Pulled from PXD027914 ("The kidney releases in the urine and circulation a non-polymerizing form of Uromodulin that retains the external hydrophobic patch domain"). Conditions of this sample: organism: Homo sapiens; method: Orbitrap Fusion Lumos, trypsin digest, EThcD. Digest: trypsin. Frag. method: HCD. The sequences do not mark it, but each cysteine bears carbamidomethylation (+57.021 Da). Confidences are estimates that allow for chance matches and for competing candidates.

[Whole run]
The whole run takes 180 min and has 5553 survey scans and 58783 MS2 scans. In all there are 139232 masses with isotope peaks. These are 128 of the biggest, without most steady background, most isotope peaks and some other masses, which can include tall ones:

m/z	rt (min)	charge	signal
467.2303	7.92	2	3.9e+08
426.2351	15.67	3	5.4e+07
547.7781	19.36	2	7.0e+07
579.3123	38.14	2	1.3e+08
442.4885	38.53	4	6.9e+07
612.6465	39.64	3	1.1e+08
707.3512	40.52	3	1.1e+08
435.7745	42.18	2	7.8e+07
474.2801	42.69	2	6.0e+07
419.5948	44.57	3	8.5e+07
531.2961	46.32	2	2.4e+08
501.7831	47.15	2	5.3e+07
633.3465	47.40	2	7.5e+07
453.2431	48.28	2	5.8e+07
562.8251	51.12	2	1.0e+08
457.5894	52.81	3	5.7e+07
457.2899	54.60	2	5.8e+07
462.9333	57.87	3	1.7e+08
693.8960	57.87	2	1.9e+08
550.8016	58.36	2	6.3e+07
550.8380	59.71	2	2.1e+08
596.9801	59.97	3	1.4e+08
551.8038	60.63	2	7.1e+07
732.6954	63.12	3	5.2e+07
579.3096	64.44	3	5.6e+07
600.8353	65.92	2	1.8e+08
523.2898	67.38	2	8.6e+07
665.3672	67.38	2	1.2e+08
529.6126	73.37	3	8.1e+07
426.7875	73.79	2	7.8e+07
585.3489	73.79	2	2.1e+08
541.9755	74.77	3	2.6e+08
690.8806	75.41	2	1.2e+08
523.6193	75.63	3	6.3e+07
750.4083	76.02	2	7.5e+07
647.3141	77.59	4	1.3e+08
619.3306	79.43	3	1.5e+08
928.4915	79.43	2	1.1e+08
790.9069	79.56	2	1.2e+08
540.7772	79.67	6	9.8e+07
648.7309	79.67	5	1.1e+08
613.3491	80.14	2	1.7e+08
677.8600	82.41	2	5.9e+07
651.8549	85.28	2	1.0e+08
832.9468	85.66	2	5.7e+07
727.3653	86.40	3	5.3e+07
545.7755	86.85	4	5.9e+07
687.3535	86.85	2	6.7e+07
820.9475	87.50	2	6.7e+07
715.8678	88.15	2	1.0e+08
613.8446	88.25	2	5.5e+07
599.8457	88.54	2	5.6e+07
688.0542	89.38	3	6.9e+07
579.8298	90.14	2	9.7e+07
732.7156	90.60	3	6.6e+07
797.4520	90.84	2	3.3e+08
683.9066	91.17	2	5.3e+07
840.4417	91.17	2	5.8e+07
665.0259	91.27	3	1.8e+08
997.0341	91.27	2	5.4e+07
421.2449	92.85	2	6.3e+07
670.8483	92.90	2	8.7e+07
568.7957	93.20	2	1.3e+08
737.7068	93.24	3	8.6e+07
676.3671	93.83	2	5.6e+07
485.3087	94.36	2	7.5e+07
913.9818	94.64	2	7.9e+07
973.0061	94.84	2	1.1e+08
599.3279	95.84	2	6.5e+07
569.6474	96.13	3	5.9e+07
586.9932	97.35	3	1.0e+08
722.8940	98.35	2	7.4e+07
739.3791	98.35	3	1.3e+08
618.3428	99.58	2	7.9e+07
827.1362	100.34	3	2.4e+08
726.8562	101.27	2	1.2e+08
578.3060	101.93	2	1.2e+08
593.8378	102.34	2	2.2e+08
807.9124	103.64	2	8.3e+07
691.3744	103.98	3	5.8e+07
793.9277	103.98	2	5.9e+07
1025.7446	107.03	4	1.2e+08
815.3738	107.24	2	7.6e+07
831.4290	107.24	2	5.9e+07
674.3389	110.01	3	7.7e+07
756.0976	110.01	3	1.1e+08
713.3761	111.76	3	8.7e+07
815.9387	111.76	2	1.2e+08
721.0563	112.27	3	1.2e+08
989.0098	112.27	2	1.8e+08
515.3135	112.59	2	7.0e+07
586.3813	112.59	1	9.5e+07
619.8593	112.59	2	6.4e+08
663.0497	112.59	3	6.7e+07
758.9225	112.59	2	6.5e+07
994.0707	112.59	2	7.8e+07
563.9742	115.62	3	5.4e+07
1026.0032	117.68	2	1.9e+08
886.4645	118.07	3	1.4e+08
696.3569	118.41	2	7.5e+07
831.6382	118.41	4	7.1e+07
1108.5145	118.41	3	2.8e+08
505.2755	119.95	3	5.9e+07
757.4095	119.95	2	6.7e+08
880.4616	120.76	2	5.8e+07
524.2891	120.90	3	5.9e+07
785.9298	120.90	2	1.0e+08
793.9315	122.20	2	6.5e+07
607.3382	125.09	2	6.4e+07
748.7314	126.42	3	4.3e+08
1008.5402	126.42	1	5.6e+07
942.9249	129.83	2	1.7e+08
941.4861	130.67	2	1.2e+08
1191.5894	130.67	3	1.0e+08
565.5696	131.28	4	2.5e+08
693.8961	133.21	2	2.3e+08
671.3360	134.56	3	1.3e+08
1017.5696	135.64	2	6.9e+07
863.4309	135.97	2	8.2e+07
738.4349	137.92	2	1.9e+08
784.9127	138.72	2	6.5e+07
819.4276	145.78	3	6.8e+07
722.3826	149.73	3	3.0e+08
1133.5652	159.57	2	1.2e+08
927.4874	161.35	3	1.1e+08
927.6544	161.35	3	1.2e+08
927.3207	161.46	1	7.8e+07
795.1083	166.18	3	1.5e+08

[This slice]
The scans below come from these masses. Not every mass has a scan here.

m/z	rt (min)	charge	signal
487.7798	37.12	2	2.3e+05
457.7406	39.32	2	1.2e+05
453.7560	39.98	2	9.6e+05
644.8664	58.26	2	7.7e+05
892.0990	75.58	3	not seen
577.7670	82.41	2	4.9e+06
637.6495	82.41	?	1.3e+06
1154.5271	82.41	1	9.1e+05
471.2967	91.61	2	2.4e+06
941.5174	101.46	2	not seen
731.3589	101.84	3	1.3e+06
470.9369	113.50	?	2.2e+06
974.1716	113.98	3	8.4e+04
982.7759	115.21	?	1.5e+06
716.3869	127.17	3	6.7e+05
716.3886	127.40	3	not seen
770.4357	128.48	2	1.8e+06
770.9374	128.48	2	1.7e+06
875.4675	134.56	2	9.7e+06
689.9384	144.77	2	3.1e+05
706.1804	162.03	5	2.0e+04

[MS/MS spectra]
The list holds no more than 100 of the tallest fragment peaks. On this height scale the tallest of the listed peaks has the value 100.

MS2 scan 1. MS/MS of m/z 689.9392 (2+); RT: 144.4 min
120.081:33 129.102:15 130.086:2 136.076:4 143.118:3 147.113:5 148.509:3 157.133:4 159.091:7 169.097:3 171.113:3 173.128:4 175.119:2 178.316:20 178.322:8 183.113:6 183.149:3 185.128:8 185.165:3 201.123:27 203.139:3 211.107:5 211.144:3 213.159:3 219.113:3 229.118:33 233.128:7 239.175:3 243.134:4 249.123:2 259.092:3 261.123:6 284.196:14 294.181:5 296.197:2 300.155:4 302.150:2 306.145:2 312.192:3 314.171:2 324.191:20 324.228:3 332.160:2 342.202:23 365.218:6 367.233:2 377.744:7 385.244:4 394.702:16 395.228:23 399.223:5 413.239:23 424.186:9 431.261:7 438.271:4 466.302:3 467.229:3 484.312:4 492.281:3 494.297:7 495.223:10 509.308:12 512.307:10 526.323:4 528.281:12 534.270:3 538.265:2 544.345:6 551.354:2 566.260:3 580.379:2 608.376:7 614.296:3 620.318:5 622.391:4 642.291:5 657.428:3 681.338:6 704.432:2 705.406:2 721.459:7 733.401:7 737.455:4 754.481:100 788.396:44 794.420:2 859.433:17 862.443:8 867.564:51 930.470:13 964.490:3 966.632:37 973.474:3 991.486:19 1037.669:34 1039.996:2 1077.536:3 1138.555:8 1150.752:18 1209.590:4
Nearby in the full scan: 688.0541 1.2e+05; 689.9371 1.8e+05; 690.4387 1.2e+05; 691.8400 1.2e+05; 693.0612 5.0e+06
Leading candidate: EVLAVLPLLNAVK
Estimated confidence: 99%
Fragment matches: {"147.113": "y(1)", "431.261": "y(4)", "544.345": "y(5)", "657.428": "y(6)", "754.481": "y(7)", "377.744": "y(7)²⁺", "867.564": "y(8)", "966.632": "y(9)", "1037.669": "y(10)", "1150.752": "y(11)", "229.118": "b(2)", "342.202": "b(3)", "413.239": "b(4)", "512.307": "b(5)", "129.102": "y(1)-H2O", "130.086": "y(1)-NH3", "737.455": "y(7)-NH3", "211.107": "b(2)-H2O", "324.191": "b(3)-H2O", "395.228": "b(4)-H2O", "494.297": "b(5)-H2O", "704.432": "b(7)-H2O", "201.123": "a(2)", "385.244": "a(4)", "484.312": "a(5)", "143.118": "int AV-CO", "157.133": "int LA-CO", "171.113": "int AV", "183.149": "int LP-CO", "185.128": "int LA", "185.165": "int VL-CO", "211.144": "int LP", "213.159": "int VL", "284.196": "int VLA", "324.228": "int LPL", "438.271": "int PLLN", "509.308": "int PLLNA", "608.376": "int PLLNAV"}
Likely interfering peptide: KTGFWLEEFAAPYYAFK, 3+, precursor 690.01. Ions: y(2) 294.181, y(3) 365.218, y(4) 528.281, b(5) 620.318, b(6) 733.401, y(6) 788.396, y(7) 859.433, b(7) 862.443, y(8) 930.470, b(8) 991.486, y(9) 1077.536, b(9) 1138.555, b(10) 1209.590

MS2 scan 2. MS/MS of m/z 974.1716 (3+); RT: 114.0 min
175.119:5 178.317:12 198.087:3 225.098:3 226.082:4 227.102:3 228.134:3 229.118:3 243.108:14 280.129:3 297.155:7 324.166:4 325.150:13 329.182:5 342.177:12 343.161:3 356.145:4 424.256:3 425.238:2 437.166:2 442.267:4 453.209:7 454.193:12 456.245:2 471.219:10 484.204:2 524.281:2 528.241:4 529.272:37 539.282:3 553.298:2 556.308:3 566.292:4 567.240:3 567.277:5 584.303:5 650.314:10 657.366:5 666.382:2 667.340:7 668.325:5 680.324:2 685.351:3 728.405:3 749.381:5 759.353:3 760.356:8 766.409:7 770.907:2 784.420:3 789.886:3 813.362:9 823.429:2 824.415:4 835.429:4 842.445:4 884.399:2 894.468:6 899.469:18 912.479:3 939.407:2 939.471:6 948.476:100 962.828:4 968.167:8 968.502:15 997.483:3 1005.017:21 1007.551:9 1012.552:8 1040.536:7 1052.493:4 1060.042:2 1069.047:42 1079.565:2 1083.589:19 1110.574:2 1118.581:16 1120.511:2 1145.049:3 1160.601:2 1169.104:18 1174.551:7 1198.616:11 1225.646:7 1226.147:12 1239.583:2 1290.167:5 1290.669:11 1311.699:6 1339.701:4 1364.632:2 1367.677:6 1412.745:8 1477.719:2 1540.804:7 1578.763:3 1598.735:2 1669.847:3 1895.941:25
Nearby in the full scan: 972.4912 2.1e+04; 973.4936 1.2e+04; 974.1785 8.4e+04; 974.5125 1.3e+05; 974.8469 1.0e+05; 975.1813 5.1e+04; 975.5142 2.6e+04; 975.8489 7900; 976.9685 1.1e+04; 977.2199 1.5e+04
Leading candidate: QNVELTVGAIPEEGATLDALGNAKPGAER
Estimated confidence: 99%
Fragment matches: {"175.119": "y(1)", "529.272": "y(5)", "657.366": "y(6)", "728.405": "y(7)", "842.445": "y(8)", "899.469": "y(9)", "1012.552": "y(10)", "1083.589": "y(11)", "1198.616": "y(12)", "1311.699": "y(13)", "1412.745": "y(14)", "1540.804": "y(16)", "770.907": "y(16)²⁺", "1669.847": "y(17)", "835.429": "y(17)²⁺", "1895.941": "y(19)", "948.476": "y(19)²⁺", "1005.017": "y(20)²⁺", "1040.536": "y(21)²⁺", "1069.047": "y(22)²⁺", "1118.581": "y(23)²⁺", "1169.104": "y(24)²⁺", "1225.646": "y(25)²⁺", "1290.167": "y(26)²⁺", "1339.701": "y(27)²⁺", "243.108": "b(2)", "342.177": "b(3)", "471.219": "b(4)", "584.303": "b(5)", "685.351": "b(6)", "784.420": "b(7)", "912.479": "b(9)", "939.471": "y(19)-H2O²⁺", "1060.042": "y(22)-H2O²⁺", "1160.601": "y(24)-NH3²⁺", "225.098": "b(2)-H2O", "226.082": "b(2)-NH3", "324.166": "b(3)-H2O", "325.150": "b(3)-NH3", "453.209": "b(4)-H2O", "454.193": "b(4)-NH3", "566.292": "b(5)-H2O", "567.277": "b(5)-NH3", "667.340": "b(6)-H2O", "668.325": "b(6)-NH3", "766.409": "b(7)-H2O", "823.429": "b(8)-H2O", "824.415": "b(8)-NH3", "894.468": "b(9)-H2O", "1007.551": "b(10)-H2O", "556.308": "a(5)", "968.167": "precursor-H2O³⁺", "968.502": "precursor-NH3³⁺", "227.102": "int PE", "228.134": "int VGA", "229.118": "int VE", "329.182": "int TVGA", "343.161": "int NVE", "356.145": "int PEE", "456.245": "int NVEL", "484.204": "int PEEGA", "1226.147": "y(25)²⁺ iso1", "1290.669": "y(26)²⁺ iso1"}

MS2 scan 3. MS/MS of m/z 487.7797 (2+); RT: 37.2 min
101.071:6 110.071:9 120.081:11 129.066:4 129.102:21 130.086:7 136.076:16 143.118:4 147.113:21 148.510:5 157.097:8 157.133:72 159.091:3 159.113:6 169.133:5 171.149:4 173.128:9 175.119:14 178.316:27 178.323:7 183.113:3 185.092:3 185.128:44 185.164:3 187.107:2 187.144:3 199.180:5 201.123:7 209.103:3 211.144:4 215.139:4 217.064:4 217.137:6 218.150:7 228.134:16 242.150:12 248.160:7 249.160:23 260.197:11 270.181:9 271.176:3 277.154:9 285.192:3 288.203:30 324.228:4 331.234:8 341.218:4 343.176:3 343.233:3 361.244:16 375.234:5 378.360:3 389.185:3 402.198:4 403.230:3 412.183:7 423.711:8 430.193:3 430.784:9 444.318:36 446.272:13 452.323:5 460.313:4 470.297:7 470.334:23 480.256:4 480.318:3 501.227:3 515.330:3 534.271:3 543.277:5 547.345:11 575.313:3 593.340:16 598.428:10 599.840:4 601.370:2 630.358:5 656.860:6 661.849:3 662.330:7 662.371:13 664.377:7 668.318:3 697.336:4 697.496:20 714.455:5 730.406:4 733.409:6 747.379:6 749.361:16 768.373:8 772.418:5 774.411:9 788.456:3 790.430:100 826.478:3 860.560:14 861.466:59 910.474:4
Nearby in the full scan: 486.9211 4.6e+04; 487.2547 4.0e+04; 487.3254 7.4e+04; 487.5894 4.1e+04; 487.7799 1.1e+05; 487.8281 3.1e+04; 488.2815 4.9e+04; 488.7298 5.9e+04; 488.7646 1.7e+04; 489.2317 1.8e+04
Leading candidate: LAGADSVLTK
Estimated confidence: 99%
Fragment matches: {"147.113": "y(1)", "248.160": "y(2)", "361.244": "y(3)", "460.313": "y(4)", "547.345": "y(5)", "662.371": "y(6)", "733.409": "y(7)", "790.430": "y(8)", "861.466": "y(9)", "185.128": "b(2)", "242.150": "b(3)", "129.102": "y(1)-H2O", "130.086": "y(1)-NH3", "343.233": "y(3)-H2O", "772.418": "y(8)-H2O", "157.133": "a(2)"}

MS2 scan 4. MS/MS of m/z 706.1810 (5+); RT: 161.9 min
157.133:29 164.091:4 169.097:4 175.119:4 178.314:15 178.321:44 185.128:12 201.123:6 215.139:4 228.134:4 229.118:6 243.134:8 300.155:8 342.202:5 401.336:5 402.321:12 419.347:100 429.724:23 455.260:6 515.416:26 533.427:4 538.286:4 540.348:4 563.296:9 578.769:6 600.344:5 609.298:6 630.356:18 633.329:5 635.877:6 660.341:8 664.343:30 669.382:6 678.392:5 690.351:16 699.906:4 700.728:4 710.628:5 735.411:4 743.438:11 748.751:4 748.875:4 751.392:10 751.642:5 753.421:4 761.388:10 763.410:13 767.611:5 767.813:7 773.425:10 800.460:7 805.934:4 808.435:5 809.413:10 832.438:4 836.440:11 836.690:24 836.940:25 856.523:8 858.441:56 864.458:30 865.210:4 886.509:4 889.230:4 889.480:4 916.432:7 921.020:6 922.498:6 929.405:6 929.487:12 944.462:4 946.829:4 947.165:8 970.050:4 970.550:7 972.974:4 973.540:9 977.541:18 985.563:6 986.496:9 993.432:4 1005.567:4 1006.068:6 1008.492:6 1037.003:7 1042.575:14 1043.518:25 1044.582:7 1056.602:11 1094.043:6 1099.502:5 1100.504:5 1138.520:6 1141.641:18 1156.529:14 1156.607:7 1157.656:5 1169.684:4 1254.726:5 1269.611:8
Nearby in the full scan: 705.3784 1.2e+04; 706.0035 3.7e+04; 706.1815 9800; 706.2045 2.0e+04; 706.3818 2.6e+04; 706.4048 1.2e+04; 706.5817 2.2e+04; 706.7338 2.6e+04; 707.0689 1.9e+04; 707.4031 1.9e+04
Leading candidate: ALDLLYHEAGAEPHAVAEQIQLLASLLQDNRK
Estimated confidence: 90%
Fragment matches: {"660.341": "y(5)", "773.425": "y(6)", "886.509": "y(7)", "973.540": "y(8)", "1044.582": "y(9)", "1157.656": "y(10)", "635.877": "y(11)²⁺", "699.906": "y(12)²⁺", "970.050": "y(17)²⁺", "1005.567": "y(18)²⁺", "748.751": "y(20)³⁺", "946.829": "y(26)³⁺", "185.128": "b(2)", "300.155": "b(3)", "944.462": "b(18)²⁺", "1008.492": "b(19)²⁺", "808.435": "b(7)-H2O", "157.133": "a(2)", "947.165": "y(26)³⁺ iso1", "970.550": "y(17)²⁺ iso1", "1006.068": "y(18)²⁺ iso1"}

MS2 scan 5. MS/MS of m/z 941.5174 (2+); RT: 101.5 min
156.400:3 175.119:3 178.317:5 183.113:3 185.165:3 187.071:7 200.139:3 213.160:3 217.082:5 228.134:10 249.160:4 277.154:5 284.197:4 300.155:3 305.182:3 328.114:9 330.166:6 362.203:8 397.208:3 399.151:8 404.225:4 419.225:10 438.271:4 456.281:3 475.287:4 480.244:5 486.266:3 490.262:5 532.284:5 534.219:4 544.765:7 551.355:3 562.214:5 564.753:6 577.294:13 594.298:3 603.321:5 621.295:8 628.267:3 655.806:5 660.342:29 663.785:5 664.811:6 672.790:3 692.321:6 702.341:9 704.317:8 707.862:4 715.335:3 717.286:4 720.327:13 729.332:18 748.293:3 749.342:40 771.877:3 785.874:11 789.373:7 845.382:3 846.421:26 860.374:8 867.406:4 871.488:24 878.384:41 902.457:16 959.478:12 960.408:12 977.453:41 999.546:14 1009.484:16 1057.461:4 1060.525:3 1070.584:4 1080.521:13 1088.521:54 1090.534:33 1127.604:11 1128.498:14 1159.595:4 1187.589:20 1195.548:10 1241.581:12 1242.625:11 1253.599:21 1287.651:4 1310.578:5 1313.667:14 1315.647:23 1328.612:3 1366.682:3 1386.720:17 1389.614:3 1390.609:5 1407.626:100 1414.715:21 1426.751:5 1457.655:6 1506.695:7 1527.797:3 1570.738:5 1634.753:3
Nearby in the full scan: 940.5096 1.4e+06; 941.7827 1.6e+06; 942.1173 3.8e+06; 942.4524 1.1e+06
Leading candidate: VLAATLADGAGAPGEIIGASK
Estimated confidence: 90%
Fragment matches: {"305.182": "y(3)", "362.203": "y(4)", "475.287": "y(5)", "871.488": "y(9)", "999.546": "y(11)", "1070.584": "y(12)", "1127.604": "y(13)", "1242.625": "y(14)", "1313.667": "y(15)", "1426.751": "y(16)", "1527.797": "y(17)", "213.160": "b(2)", "284.197": "b(3)", "456.281": "b(5)", "438.271": "b(5)-H2O", "551.355": "b(6)-H2O", "185.165": "a(2)"}
Likely interfering peptide: SRIETDSLGEVEVPDDAYWGAQTQR, 3+, precursor 941.45. Ions: y(1) 175.119, y(3) 404.225, b(4) 486.266, y(4) 532.284, y(5) 603.321, y(6) 660.342, b(6) 702.341, b(7) 789.373, y(7) 846.421, b(8) 902.457, b(9) 959.478, y(8) 1009.484, y(9) 1080.521, b(10) 1088.521, b(11) 1187.589, y(10) 1195.548, y(11) 1310.578, y(12) 1407.626, y(13) 1506.695

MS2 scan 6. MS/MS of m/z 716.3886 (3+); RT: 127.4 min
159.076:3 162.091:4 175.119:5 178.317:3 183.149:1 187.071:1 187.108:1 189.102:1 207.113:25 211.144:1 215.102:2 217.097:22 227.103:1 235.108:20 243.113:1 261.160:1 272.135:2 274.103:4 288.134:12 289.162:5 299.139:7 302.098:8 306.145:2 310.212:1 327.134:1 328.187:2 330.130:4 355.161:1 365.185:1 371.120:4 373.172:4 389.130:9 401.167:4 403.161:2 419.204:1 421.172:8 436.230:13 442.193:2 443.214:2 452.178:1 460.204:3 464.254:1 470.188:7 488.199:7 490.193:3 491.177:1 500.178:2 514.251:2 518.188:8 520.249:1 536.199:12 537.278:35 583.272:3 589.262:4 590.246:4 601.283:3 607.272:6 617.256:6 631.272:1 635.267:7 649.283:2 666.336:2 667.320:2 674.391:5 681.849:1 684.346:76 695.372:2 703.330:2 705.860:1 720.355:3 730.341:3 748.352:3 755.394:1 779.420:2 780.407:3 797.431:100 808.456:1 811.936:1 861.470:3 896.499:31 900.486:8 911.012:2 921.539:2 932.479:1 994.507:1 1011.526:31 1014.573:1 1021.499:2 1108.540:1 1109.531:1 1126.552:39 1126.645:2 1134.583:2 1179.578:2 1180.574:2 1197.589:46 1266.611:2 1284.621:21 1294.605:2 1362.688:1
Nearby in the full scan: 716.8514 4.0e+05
Leading candidate: YYTLTEHLILPEPIVMSK
Estimated confidence: 90%
Fragment matches: {"365.185": "y(3)", "464.254": "y(4)", "674.391": "y(6)", "900.486": "y(8)", "1126.645": "y(10)", "911.012": "y(16)²⁺", "327.134": "b(2)", "1021.499": "b(8)", "1134.583": "b(9)", "299.139": "a(2)"}

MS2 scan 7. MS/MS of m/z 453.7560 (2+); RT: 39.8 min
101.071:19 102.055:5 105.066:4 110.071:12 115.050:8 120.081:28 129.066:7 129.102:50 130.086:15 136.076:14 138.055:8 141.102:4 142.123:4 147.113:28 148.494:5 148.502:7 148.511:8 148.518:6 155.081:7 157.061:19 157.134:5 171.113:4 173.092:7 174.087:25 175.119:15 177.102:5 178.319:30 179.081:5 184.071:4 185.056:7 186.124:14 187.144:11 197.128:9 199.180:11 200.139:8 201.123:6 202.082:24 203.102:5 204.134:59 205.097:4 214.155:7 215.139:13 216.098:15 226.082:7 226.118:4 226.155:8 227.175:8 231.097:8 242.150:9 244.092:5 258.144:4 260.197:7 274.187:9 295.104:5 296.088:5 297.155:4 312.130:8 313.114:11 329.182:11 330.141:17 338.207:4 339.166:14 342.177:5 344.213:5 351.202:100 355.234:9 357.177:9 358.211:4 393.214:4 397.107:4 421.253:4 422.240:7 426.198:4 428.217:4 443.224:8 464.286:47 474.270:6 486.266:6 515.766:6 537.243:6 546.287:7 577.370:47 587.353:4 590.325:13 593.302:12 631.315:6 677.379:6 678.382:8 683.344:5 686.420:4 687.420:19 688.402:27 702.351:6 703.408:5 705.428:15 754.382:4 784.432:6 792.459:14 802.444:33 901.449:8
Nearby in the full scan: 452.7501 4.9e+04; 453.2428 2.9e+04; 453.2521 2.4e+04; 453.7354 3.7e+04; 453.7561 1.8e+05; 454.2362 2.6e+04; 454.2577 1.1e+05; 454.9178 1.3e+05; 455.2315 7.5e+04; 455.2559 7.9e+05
Leading candidate: NSQLIFGK
Estimated confidence: 99%
Fragment matches: {"147.113": "y(1)", "204.134": "y(2)", "351.202": "y(3)", "464.286": "y(4)", "577.370": "y(5)", "705.428": "y(6)", "792.459": "y(7)", "202.082": "b(2)", "330.141": "b(3)", "443.224": "b(4)", "129.102": "y(1)-H2O", "130.086": "y(1)-NH3", "186.124": "y(2)-H2O", "688.402": "y(6)-NH3", "184.071": "b(2)-H2O", "185.056": "b(2)-NH3", "312.130": "b(3)-H2O", "313.114": "b(3)-NH3", "426.198": "b(4)-NH3", "174.087": "a(2)", "177.102": "int FG-CO", "199.180": "int LI-CO", "205.097": "int FG", "214.155": "int QL-CO", "216.098": "int SQ", "227.175": "int LI", "242.150": "int QL", "329.182": "int SQL", "355.234": "int QLI", "101.071": "immonium Q", "120.081": "immonium F"}
Likely interfering peptide: LTEIFAHAQAEK, 3+, precursor 453.24. Ions: b(2) 215.139, y(5) 546.287, y(6) 683.344, y(7) 754.382, y(8) 901.449

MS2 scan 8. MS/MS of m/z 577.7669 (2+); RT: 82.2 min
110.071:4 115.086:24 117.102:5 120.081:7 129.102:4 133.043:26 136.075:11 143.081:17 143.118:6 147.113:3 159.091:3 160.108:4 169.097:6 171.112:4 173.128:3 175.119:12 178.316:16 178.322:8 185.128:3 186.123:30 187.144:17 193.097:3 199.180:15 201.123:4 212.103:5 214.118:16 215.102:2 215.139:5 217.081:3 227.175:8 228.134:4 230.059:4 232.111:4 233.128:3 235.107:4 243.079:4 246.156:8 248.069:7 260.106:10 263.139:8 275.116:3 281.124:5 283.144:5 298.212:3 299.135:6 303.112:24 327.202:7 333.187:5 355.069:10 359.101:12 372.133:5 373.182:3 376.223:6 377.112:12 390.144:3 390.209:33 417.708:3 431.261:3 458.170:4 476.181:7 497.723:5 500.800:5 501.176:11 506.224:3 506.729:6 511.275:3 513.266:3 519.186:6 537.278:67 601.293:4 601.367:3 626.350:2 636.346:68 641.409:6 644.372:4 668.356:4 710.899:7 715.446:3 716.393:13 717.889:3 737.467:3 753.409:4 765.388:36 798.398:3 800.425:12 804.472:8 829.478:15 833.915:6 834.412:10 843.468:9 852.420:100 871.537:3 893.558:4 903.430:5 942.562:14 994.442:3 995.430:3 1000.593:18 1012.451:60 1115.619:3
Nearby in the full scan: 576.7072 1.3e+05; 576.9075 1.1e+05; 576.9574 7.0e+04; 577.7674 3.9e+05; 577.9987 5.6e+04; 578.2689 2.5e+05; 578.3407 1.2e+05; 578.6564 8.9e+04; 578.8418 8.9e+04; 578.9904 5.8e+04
Leading candidate: (+43.01)-VCSEVFGSAR
Estimated confidence: 85%
Other contenders: something unlisted, 15%
Fragment matches: {"175.119": "y(1)", "246.156": "y(2)", "333.187": "y(3)", "390.209": "y(4)", "537.278": "y(5)", "636.346": "y(6)", "765.388": "y(7)", "852.420": "y(8)", "1012.451": "y(9)", "506.729": "y(9)²⁺", "143.081": "b(1)", "303.112": "b(2)", "390.144": "b(3)", "519.186": "b(4)", "373.182": "y(4)-NH3", "834.412": "y(8)-H2O", "417.708": "y(8)-H2O²⁺", "994.442": "y(9)-H2O", "995.430": "y(9)-NH3", "497.723": "y(9)-H2O²⁺", "372.133": "b(3)-H2O", "501.176": "b(4)-H2O", "115.086": "a(1)", "275.116": "a(2)", "217.081": "int SE", "230.059": "int CS-H2O", "248.069": "int CS", "359.101": "int CSE-H2O", "377.112": "int CSE", "476.181": "int CSEV", "120.081": "immonium F", "133.043": "immonium C(cam)"}

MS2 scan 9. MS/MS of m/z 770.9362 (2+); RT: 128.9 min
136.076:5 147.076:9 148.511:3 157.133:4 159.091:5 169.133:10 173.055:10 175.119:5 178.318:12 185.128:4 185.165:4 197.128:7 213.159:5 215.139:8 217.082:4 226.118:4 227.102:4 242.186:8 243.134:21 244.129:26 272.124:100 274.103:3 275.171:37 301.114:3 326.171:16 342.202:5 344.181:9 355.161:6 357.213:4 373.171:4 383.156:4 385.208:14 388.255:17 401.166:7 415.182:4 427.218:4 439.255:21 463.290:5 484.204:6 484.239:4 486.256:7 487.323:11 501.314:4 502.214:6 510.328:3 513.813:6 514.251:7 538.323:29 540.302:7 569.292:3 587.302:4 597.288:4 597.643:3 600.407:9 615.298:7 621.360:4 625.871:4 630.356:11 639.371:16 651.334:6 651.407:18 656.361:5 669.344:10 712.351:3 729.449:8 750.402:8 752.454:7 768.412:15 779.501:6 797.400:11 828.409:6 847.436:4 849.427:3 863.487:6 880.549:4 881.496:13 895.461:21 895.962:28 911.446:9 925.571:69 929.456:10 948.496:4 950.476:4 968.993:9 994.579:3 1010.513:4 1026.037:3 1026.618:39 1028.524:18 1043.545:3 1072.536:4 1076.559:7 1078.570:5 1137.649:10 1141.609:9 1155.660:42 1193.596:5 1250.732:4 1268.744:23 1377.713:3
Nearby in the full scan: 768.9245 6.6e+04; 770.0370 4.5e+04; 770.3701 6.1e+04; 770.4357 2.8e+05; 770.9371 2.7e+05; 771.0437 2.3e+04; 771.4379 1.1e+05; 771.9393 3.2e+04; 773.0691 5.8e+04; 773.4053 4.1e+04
Leading candidate: DGVIETPVELVIKQ selected as M+1
Estimated confidence: 50%
Other contenders: DGVIETPVELVLKQ selected as M+1, 50%
Fragment matches under the best match: {"147.076": "y(1)", "275.171": "y(2)", "388.255": "y(3)", "487.323": "y(4)", "600.407": "y(5)", "729.449": "y(6)", "925.571": "y(8)", "463.290": "y(8)²⁺", "1026.618": "y(9)", "513.813": "y(9)²⁺", "1155.660": "y(10)", "1268.744": "y(11)", "173.055": "b(2)", "272.124": "b(3)", "385.208": "b(4)", "514.251": "b(5)", "615.298": "b(6)", "712.351": "b(7)", "1137.649": "y(10)-H2O", "1250.732": "y(11)-H2O", "625.871": "y(11)-H2O²⁺", "597.288": "b(6)-H2O", "244.129": "a(3)", "357.213": "a(4)", "486.256": "a(5)", "587.302": "a(6)", "169.133": "int PV-CO", "185.165": "int VI-CO", "197.128": "int PV", "213.159": "int VI", "215.139": "int IE-CO", "242.186": "int IK", "243.134": "int IE", "326.171": "int PVE", "342.202": "int VIE", "344.181": "int IET", "427.218": "int ETPV", "439.255": "int PVEL", "538.323": "int PVELV", "651.407": "int PVELVI"}

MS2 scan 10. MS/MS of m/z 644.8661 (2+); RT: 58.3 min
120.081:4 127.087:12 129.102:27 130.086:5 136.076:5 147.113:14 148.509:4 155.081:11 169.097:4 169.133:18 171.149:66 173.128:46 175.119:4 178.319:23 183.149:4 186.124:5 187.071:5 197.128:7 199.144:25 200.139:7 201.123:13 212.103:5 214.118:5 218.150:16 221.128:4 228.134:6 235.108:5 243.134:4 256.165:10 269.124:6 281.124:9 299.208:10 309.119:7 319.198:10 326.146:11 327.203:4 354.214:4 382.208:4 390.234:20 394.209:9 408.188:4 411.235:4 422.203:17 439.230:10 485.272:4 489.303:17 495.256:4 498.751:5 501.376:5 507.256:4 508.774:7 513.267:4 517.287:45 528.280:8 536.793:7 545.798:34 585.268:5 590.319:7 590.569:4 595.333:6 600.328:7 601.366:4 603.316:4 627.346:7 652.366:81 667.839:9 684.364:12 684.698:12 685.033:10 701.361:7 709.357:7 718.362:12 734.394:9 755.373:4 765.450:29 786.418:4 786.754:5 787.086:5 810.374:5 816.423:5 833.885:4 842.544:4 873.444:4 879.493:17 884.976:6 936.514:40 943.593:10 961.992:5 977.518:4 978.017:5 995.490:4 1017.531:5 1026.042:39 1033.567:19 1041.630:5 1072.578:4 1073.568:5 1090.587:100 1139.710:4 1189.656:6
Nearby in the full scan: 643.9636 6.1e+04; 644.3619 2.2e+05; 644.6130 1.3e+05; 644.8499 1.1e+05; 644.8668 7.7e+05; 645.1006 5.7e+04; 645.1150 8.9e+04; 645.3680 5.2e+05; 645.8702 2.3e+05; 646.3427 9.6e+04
Leading candidate: VVGPGNIYVATAK
Estimated confidence: 99%
Fragment matches: {"147.113": "y(1)", "218.150": "y(2)", "319.198": "y(3)", "390.234": "y(4)", "489.303": "y(5)", "652.366": "y(6)", "765.450": "y(7)", "879.493": "y(8)", "936.514": "y(9)", "1033.567": "y(10)", "517.287": "y(10)²⁺", "1090.587": "y(11)", "545.798": "y(11)²⁺", "1189.656": "y(12)", "595.333": "y(12)²⁺", "199.144": "b(2)", "256.165": "b(3)", "129.102": "y(1)-H2O", "130.086": "y(1)-NH3", "200.139": "y(2)-H2O", "201.123": "y(2)-NH3", "508.774": "y(10)-NH3²⁺", "1072.578": "y(11)-H2O", "1073.568": "y(11)-NH3", "536.793": "y(11)-H2O²⁺", "507.256": "b(6)-NH3", "171.149": "a(2)", "127.087": "int GP-CO", "155.081": "int GP", "212.103": "int GPG", "228.134": "int NI", "269.124": "int PGN", "326.146": "int GPGN", "382.208": "int PGNI", "136.076": "immonium Y"}
Likely interfering peptide: GKDESRPPQPIETPVTNNIILKK, 4+, precursor 644.36. Ions: b(2) 186.124, y(4) 501.376, y(7) 842.544, y(8) 943.593, b(9) 995.490, y(10) 1139.710

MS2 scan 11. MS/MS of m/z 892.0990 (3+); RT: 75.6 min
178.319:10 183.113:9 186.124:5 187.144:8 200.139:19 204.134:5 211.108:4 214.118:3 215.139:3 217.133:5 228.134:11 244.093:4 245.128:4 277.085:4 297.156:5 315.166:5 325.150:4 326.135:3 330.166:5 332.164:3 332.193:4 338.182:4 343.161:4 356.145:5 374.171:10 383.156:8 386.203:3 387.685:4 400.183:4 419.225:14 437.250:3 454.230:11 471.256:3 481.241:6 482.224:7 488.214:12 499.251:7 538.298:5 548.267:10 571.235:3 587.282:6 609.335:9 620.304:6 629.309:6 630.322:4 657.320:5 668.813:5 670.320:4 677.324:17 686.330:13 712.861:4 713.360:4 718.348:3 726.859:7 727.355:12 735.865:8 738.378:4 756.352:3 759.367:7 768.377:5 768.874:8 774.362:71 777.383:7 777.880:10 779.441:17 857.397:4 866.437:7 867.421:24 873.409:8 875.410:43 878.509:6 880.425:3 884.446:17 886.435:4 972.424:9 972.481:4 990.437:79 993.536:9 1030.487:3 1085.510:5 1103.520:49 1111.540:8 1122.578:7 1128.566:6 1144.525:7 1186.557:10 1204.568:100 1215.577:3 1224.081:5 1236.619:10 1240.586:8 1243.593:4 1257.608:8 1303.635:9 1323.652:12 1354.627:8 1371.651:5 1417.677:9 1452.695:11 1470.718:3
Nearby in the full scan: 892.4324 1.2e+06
Leading candidate: QVDGVKQEPFENVTIDTPEESQGK
Estimated confidence: 99%
Fragment matches: {"204.134": "y(2)", "332.193": "y(3)", "419.225": "y(4)", "548.267": "y(5)", "774.362": "y(7)", "387.685": "y(7)²⁺", "875.410": "y(8)", "990.437": "y(9)", "1103.520": "y(10)", "1204.568": "y(11)", "1303.635": "y(12)", "1417.677": "y(13)", "1224.081": "y(22)²⁺", "228.134": "b(2)", "343.161": "b(3)", "400.183": "b(4)", "499.251": "b(5)", "884.446": "b(8)", "1128.566": "b(10)", "1257.608": "b(11)", "629.309": "b(11)²⁺", "1371.651": "b(12)", "686.330": "b(12)²⁺", "1470.718": "b(13)", "735.865": "b(13)²⁺", "186.124": "y(2)-H2O", "756.352": "y(7)-H2O", "857.397": "y(8)-H2O", "972.424": "y(9)-H2O", "1085.510": "y(10)-H2O", "1186.557": "y(11)-H2O", "1215.577": "y(22)-NH3²⁺", "211.108": "b(2)-NH3", "325.150": "b(3)-H2O", "326.135": "b(3)-NH3", "383.156": "b(4)-NH3", "481.241": "b(5)-H2O", "482.224": "b(5)-NH3", "609.335": "b(6)-H2O", "738.378": "b(7)-NH3", "866.437": "b(8)-H2O", "867.421": "b(8)-NH3", "1111.540": "b(10)-NH3", "1240.586": "b(11)-NH3", "620.304": "b(11)-H2O²⁺", "1354.627": "b(12)-NH3", "677.324": "b(12)-H2O²⁺", "726.859": "b(13)-H2O²⁺", "727.355": "b(13)-NH3²⁺", "777.383": "b(14)-H2O²⁺", "777.880": "b(14)-NH3²⁺", "200.139": "a(2)", "315.166": "a(3)", "471.256": "a(5)", "187.144": "int TI-CO", "214.118": "int NV", "215.139": "int TI", "217.133": "int PF-CO", "244.093": "int EN", "245.128": "int PF", "330.166": "int TID", "356.145": "int PEE", "374.171": "int EPF", "386.203": "int KQE", "488.214": "int PFEN", "571.235": "int PEESQ", "587.282": "int PFENV"}
Likely interfering peptide: ALM(+15.99)ESNEDVGLATVYR, 2+, precursor 892.43. Ions: b(3) 332.164, y(2) 338.182, y(3) 437.250, y(4) 538.298, y(7) 779.441, y(8) 878.509, y(9) 993.536, y(10) 1122.578, y(11) 1236.619, y(12) 1323.652, y(13) 1452.695

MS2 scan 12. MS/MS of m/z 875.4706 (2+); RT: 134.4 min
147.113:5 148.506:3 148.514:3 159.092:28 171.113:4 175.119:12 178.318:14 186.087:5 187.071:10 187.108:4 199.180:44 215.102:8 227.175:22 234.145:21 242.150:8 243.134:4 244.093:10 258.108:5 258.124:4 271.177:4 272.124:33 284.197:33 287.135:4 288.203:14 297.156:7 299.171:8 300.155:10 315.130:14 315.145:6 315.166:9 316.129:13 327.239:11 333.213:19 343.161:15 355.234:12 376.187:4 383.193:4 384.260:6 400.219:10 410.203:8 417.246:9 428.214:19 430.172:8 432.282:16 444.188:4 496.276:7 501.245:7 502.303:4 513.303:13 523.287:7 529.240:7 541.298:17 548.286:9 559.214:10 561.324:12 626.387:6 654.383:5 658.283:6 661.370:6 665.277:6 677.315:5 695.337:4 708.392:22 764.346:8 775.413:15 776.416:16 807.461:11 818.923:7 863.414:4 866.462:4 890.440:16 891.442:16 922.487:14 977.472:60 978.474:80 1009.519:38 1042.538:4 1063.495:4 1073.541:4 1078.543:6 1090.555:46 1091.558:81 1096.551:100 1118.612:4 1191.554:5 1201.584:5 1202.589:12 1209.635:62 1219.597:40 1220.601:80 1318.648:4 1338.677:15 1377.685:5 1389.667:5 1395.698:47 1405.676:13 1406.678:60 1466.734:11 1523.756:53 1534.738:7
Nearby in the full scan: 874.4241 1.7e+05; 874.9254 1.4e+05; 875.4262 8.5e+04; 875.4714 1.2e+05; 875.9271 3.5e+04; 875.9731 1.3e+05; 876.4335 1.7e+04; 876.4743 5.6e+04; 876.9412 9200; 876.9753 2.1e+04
Leading candidate: ILGAGELSSDVFEVVSK
Estimated confidence: 99%
Fragment matches: {"147.113": "y(1)", "234.145": "y(2)", "333.213": "y(3)", "432.282": "y(4)", "561.324": "y(5)", "708.392": "y(6)", "807.461": "y(7)", "922.487": "y(8)", "1009.519": "y(9)", "1096.551": "y(10)", "1209.635": "y(11)", "1338.677": "y(12)", "1395.698": "y(13)", "1466.734": "y(14)", "1523.756": "y(15)", "818.923": "y(16)²⁺", "227.175": "b(2)", "284.197": "b(3)", "355.234": "b(4)", "541.298": "b(6)", "654.383": "b(7)", "1042.538": "b(11)", "1318.648": "b(13)", "1078.543": "y(10)-H2O", "1377.685": "y(13)-H2O", "523.287": "b(6)-H2O", "199.180": "a(2)", "327.239": "a(4)", "513.303": "a(6)", "626.387": "a(7)", "866.462": "precursor-H2O²⁺", "186.087": "int GAG", "242.150": "int LGA", "258.108": "int AGE", "299.171": "int LGAG", "300.155": "int GEL", "315.130": "int GAGE", "376.187": "int VFE"}
Likely interfering peptide: VDGAWELSDNLMELR, 2+, precursor 874.42. Ions: y(1) 175.119, b(2) 215.102, b(3) 272.124, y(2) 288.203, b(4) 343.161, y(3) 417.246, b(5) 529.240, y(4) 548.286, b(6) 658.283, y(5) 661.370, y(6) 775.413, y(7) 890.440, y(8) 977.472, y(9) 1090.555, y(10) 1219.597, y(11) 1405.676

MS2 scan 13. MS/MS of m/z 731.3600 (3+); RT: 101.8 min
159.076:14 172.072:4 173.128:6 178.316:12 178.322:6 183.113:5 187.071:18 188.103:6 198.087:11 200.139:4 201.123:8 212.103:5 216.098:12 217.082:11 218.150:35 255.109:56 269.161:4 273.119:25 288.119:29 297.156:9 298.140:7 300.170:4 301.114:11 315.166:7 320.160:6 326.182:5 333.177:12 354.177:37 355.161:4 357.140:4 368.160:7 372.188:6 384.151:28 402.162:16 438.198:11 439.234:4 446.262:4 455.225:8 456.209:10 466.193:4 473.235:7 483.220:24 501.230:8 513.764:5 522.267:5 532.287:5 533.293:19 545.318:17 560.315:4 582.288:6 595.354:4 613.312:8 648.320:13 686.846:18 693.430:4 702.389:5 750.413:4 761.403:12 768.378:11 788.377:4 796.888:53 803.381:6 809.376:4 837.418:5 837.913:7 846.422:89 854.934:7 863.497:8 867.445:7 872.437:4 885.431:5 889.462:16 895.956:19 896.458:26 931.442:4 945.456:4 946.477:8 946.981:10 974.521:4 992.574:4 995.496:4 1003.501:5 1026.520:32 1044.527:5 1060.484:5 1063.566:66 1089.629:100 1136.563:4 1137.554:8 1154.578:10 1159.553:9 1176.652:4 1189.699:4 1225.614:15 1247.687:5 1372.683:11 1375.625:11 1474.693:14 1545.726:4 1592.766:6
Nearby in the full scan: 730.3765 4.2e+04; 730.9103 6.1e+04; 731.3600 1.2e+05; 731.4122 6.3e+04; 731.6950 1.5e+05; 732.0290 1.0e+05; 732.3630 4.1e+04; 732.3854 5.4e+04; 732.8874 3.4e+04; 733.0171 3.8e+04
Leading candidate: GENTVVGYFAQHQLDSLDAK
Estimated confidence: 99%
Fragment matches: {"218.150": "y(2)", "333.177": "y(3)", "446.262": "y(4)", "533.293": "y(5)", "648.320": "y(6)", "761.403": "y(7)", "889.462": "y(8)", "1026.520": "y(9)", "513.764": "y(9)²⁺", "1154.578": "y(10)", "1225.614": "y(11)", "613.312": "y(11)²⁺", "1372.683": "y(12)", "686.846": "y(12)²⁺", "768.378": "y(13)²⁺", "1592.766": "y(14)", "796.888": "y(14)²⁺", "846.422": "y(15)²⁺", "895.956": "y(16)²⁺", "946.477": "y(17)²⁺", "1003.501": "y(18)²⁺", "187.071": "b(2)", "301.114": "b(3)", "402.162": "b(4)", "501.230": "b(5)", "200.139": "y(2)-H2O", "201.123": "y(2)-NH3", "315.166": "y(3)-H2O", "872.437": "y(8)-NH3", "1136.563": "y(10)-H2O", "1137.554": "y(10)-NH3", "788.377": "y(14)-NH3²⁺", "837.418": "y(15)-H2O²⁺", "837.913": "y(15)-NH3²⁺", "384.151": "b(4)-H2O", "483.220": "b(5)-H2O", "582.288": "b(6)-H2O", "159.076": "a(2)", "273.119": "a(3)", "473.235": "a(5)", "188.103": "int NT-CO", "198.087": "int NT-H2O", "216.098": "int NT", "320.160": "int VGY", "368.160": "int GYF", "896.458": "y(16)²⁺ iso1", "946.981": "y(17)²⁺ iso1"}

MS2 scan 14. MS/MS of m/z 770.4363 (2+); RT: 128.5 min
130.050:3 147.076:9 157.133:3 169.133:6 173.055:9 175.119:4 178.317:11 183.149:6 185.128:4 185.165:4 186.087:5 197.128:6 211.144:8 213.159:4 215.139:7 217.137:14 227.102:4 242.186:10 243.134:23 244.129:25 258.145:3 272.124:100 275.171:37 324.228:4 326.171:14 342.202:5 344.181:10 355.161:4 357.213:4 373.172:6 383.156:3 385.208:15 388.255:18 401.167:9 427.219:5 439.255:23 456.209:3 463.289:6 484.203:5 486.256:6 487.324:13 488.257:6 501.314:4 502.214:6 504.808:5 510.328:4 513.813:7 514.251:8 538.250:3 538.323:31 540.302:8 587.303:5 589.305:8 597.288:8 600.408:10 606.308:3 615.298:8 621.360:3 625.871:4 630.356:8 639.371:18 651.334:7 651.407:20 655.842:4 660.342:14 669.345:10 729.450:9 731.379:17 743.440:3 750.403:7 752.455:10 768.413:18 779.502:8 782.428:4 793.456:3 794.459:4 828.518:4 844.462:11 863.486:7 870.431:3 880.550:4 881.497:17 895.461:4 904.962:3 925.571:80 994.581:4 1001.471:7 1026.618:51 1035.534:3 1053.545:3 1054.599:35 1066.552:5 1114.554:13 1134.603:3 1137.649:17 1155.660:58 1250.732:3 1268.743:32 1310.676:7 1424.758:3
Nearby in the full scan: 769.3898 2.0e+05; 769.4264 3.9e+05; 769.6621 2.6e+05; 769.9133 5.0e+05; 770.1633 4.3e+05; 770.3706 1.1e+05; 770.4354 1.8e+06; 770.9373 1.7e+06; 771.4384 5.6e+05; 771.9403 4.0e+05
Leading candidate: DGVIETPVELVIKQ
Estimated confidence: 75%
Other contenders: DGVIETPVELVLKQ, 25%
Fragment matches under the best match: {"147.076": "y(1)", "275.171": "y(2)", "388.255": "y(3)", "487.324": "y(4)", "600.408": "y(5)", "729.450": "y(6)", "828.518": "y(7)", "925.571": "y(8)", "463.289": "y(8)²⁺", "1026.618": "y(9)", "513.813": "y(9)²⁺", "1155.660": "y(10)", "1268.743": "y(11)", "173.055": "b(2)", "272.124": "b(3)", "385.208": "b(4)", "514.251": "b(5)", "615.298": "b(6)", "1053.545": "b(10)", "130.050": "y(1)-NH3", "258.145": "y(2)-NH3", "504.808": "y(9)-H2O²⁺", "1137.649": "y(10)-H2O", "1250.732": "y(11)-H2O", "625.871": "y(11)-H2O²⁺", "597.288": "b(6)-H2O", "1035.534": "b(10)-H2O", "1134.603": "b(11)-H2O", "244.129": "a(3)", "357.213": "a(4)", "486.256": "a(5)", "587.303": "a(6)", "169.133": "int PV-CO", "185.165": "int VI-CO", "197.128": "int PV", "213.159": "int VI", "215.139": "int IE-CO", "242.186": "int IK", "243.134": "int IE", "326.171": "int PVE", "342.202": "int VIE", "344.181": "int IET", "427.219": "int ETPV", "439.255": "int PVEL", "538.323": "int PVELV", "651.407": "int PVELVI"}
Likely interfering peptide: MIATSERPDIPVIEANANVPLLAATGNAAR, 4+, precursor 769.66. Ions: y(1) 175.119, y(5) 488.257, y(6) 589.305, y(7) 660.342, y(8) 731.379, y(9) 844.462, b(9) 1001.471, y(11) 1054.599, b(10) 1114.554, b(12) 1310.676

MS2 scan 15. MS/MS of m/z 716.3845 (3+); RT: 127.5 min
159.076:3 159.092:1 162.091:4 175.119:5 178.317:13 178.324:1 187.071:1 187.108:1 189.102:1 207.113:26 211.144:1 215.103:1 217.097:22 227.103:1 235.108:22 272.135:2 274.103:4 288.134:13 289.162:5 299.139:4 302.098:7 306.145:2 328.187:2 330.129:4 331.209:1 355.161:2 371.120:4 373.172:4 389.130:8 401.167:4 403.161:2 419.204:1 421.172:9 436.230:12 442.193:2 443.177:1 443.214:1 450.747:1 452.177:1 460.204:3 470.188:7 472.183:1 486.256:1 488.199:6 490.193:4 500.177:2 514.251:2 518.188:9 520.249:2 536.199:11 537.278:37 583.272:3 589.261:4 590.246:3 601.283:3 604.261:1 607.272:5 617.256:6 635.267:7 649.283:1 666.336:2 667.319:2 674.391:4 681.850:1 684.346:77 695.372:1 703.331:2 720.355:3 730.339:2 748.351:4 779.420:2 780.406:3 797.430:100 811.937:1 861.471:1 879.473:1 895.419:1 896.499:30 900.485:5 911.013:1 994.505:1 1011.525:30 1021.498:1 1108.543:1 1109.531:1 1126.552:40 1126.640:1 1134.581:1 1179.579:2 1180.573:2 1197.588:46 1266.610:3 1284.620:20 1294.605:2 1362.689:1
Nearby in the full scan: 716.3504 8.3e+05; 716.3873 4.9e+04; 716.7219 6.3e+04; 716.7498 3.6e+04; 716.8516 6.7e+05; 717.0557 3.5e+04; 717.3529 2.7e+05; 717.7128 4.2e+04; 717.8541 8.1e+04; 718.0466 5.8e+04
The same precursor as scan 6 and at about the same time. Shared peaks include that scan's b(8), b(9), y(6), y(8) and y(16)²⁺.
Leading candidate: YYTLTEHLILPEPIVMSK
Estimated confidence: 80%
Other contenders: something unlisted, 20%
Fragment matches: {"674.391": "y(6)", "900.485": "y(8)", "450.747": "y(8)²⁺", "911.013": "y(16)²⁺", "1021.498": "b(8)", "1134.581": "b(9)", "299.139": "a(2)"}

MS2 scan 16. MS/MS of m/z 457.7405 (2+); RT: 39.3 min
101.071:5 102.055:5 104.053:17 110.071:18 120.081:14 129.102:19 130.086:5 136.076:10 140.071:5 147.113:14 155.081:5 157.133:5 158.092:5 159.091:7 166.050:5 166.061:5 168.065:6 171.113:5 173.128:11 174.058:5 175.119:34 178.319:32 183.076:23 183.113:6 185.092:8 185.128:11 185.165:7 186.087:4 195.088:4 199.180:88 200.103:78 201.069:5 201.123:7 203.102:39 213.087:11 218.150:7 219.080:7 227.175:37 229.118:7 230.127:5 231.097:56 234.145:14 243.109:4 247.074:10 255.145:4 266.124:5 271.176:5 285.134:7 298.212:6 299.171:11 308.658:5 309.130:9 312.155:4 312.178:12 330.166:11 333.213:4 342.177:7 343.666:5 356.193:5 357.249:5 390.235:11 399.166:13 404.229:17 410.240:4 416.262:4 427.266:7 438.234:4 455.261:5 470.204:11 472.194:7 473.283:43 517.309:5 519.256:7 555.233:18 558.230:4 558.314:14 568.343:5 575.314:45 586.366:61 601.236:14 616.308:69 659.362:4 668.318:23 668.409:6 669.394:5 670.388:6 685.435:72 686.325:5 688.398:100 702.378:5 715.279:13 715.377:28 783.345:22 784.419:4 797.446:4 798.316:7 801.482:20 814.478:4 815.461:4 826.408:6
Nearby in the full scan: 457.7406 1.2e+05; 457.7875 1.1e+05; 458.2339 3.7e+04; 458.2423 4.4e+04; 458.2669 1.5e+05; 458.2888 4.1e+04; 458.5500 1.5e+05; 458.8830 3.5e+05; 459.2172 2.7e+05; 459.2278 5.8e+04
Leading candidate: AQVPDWAK
Estimated confidence: 99%
Fragment matches: {"147.113": "y(1)", "218.150": "y(2)", "404.229": "y(3)", "519.256": "y(4)", "616.308": "y(5)", "308.658": "y(5)²⁺", "715.377": "y(6)", "200.103": "b(2)", "299.171": "b(3)", "129.102": "y(1)-H2O", "130.086": "y(1)-NH3", "201.123": "y(2)-NH3", "826.408": "y(7)-NH3", "183.076": "b(2)-NH3", "271.176": "a(3)", "101.071": "immonium Q", "159.091": "immonium W"}

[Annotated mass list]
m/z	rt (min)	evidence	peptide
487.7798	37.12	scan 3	LAGADSVLTK
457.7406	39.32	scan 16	AQVPDWAK
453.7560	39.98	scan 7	NSQLIFGK
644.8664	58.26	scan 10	VVGPGNIYVATAK
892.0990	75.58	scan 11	QVDGVKQEPFENVTIDTPEESQGK
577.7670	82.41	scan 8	(+43.01)-VCSEVFGSAR
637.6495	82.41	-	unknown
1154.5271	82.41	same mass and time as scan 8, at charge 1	(+43.01)-VCSEVFGSAR
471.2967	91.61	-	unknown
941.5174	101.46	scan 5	VLAATLADGAGAPGEIIGASK
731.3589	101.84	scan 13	GENTVVGYFAQHQLDSLDAK
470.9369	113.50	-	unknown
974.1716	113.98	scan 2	QNVELTVGAIPEEGATLDALGNAKPGAER
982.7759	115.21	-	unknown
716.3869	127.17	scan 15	YYTLTEHLILPEPIVMSK (uncertain)
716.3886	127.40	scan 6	YYTLTEHLILPEPIVMSK
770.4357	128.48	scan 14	DGVIETPVELVIKQ (I or L uncertain)
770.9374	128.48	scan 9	DGVIETPVELVIKQ selected as M+1 (I or L uncertain)
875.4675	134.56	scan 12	ILGAGELSSDVFEVVSK
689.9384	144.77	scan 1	EVLAVLPLLNAVK
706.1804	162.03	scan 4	ALDLLYHEAGAEPHAVAEQIQLLASLLQDNRK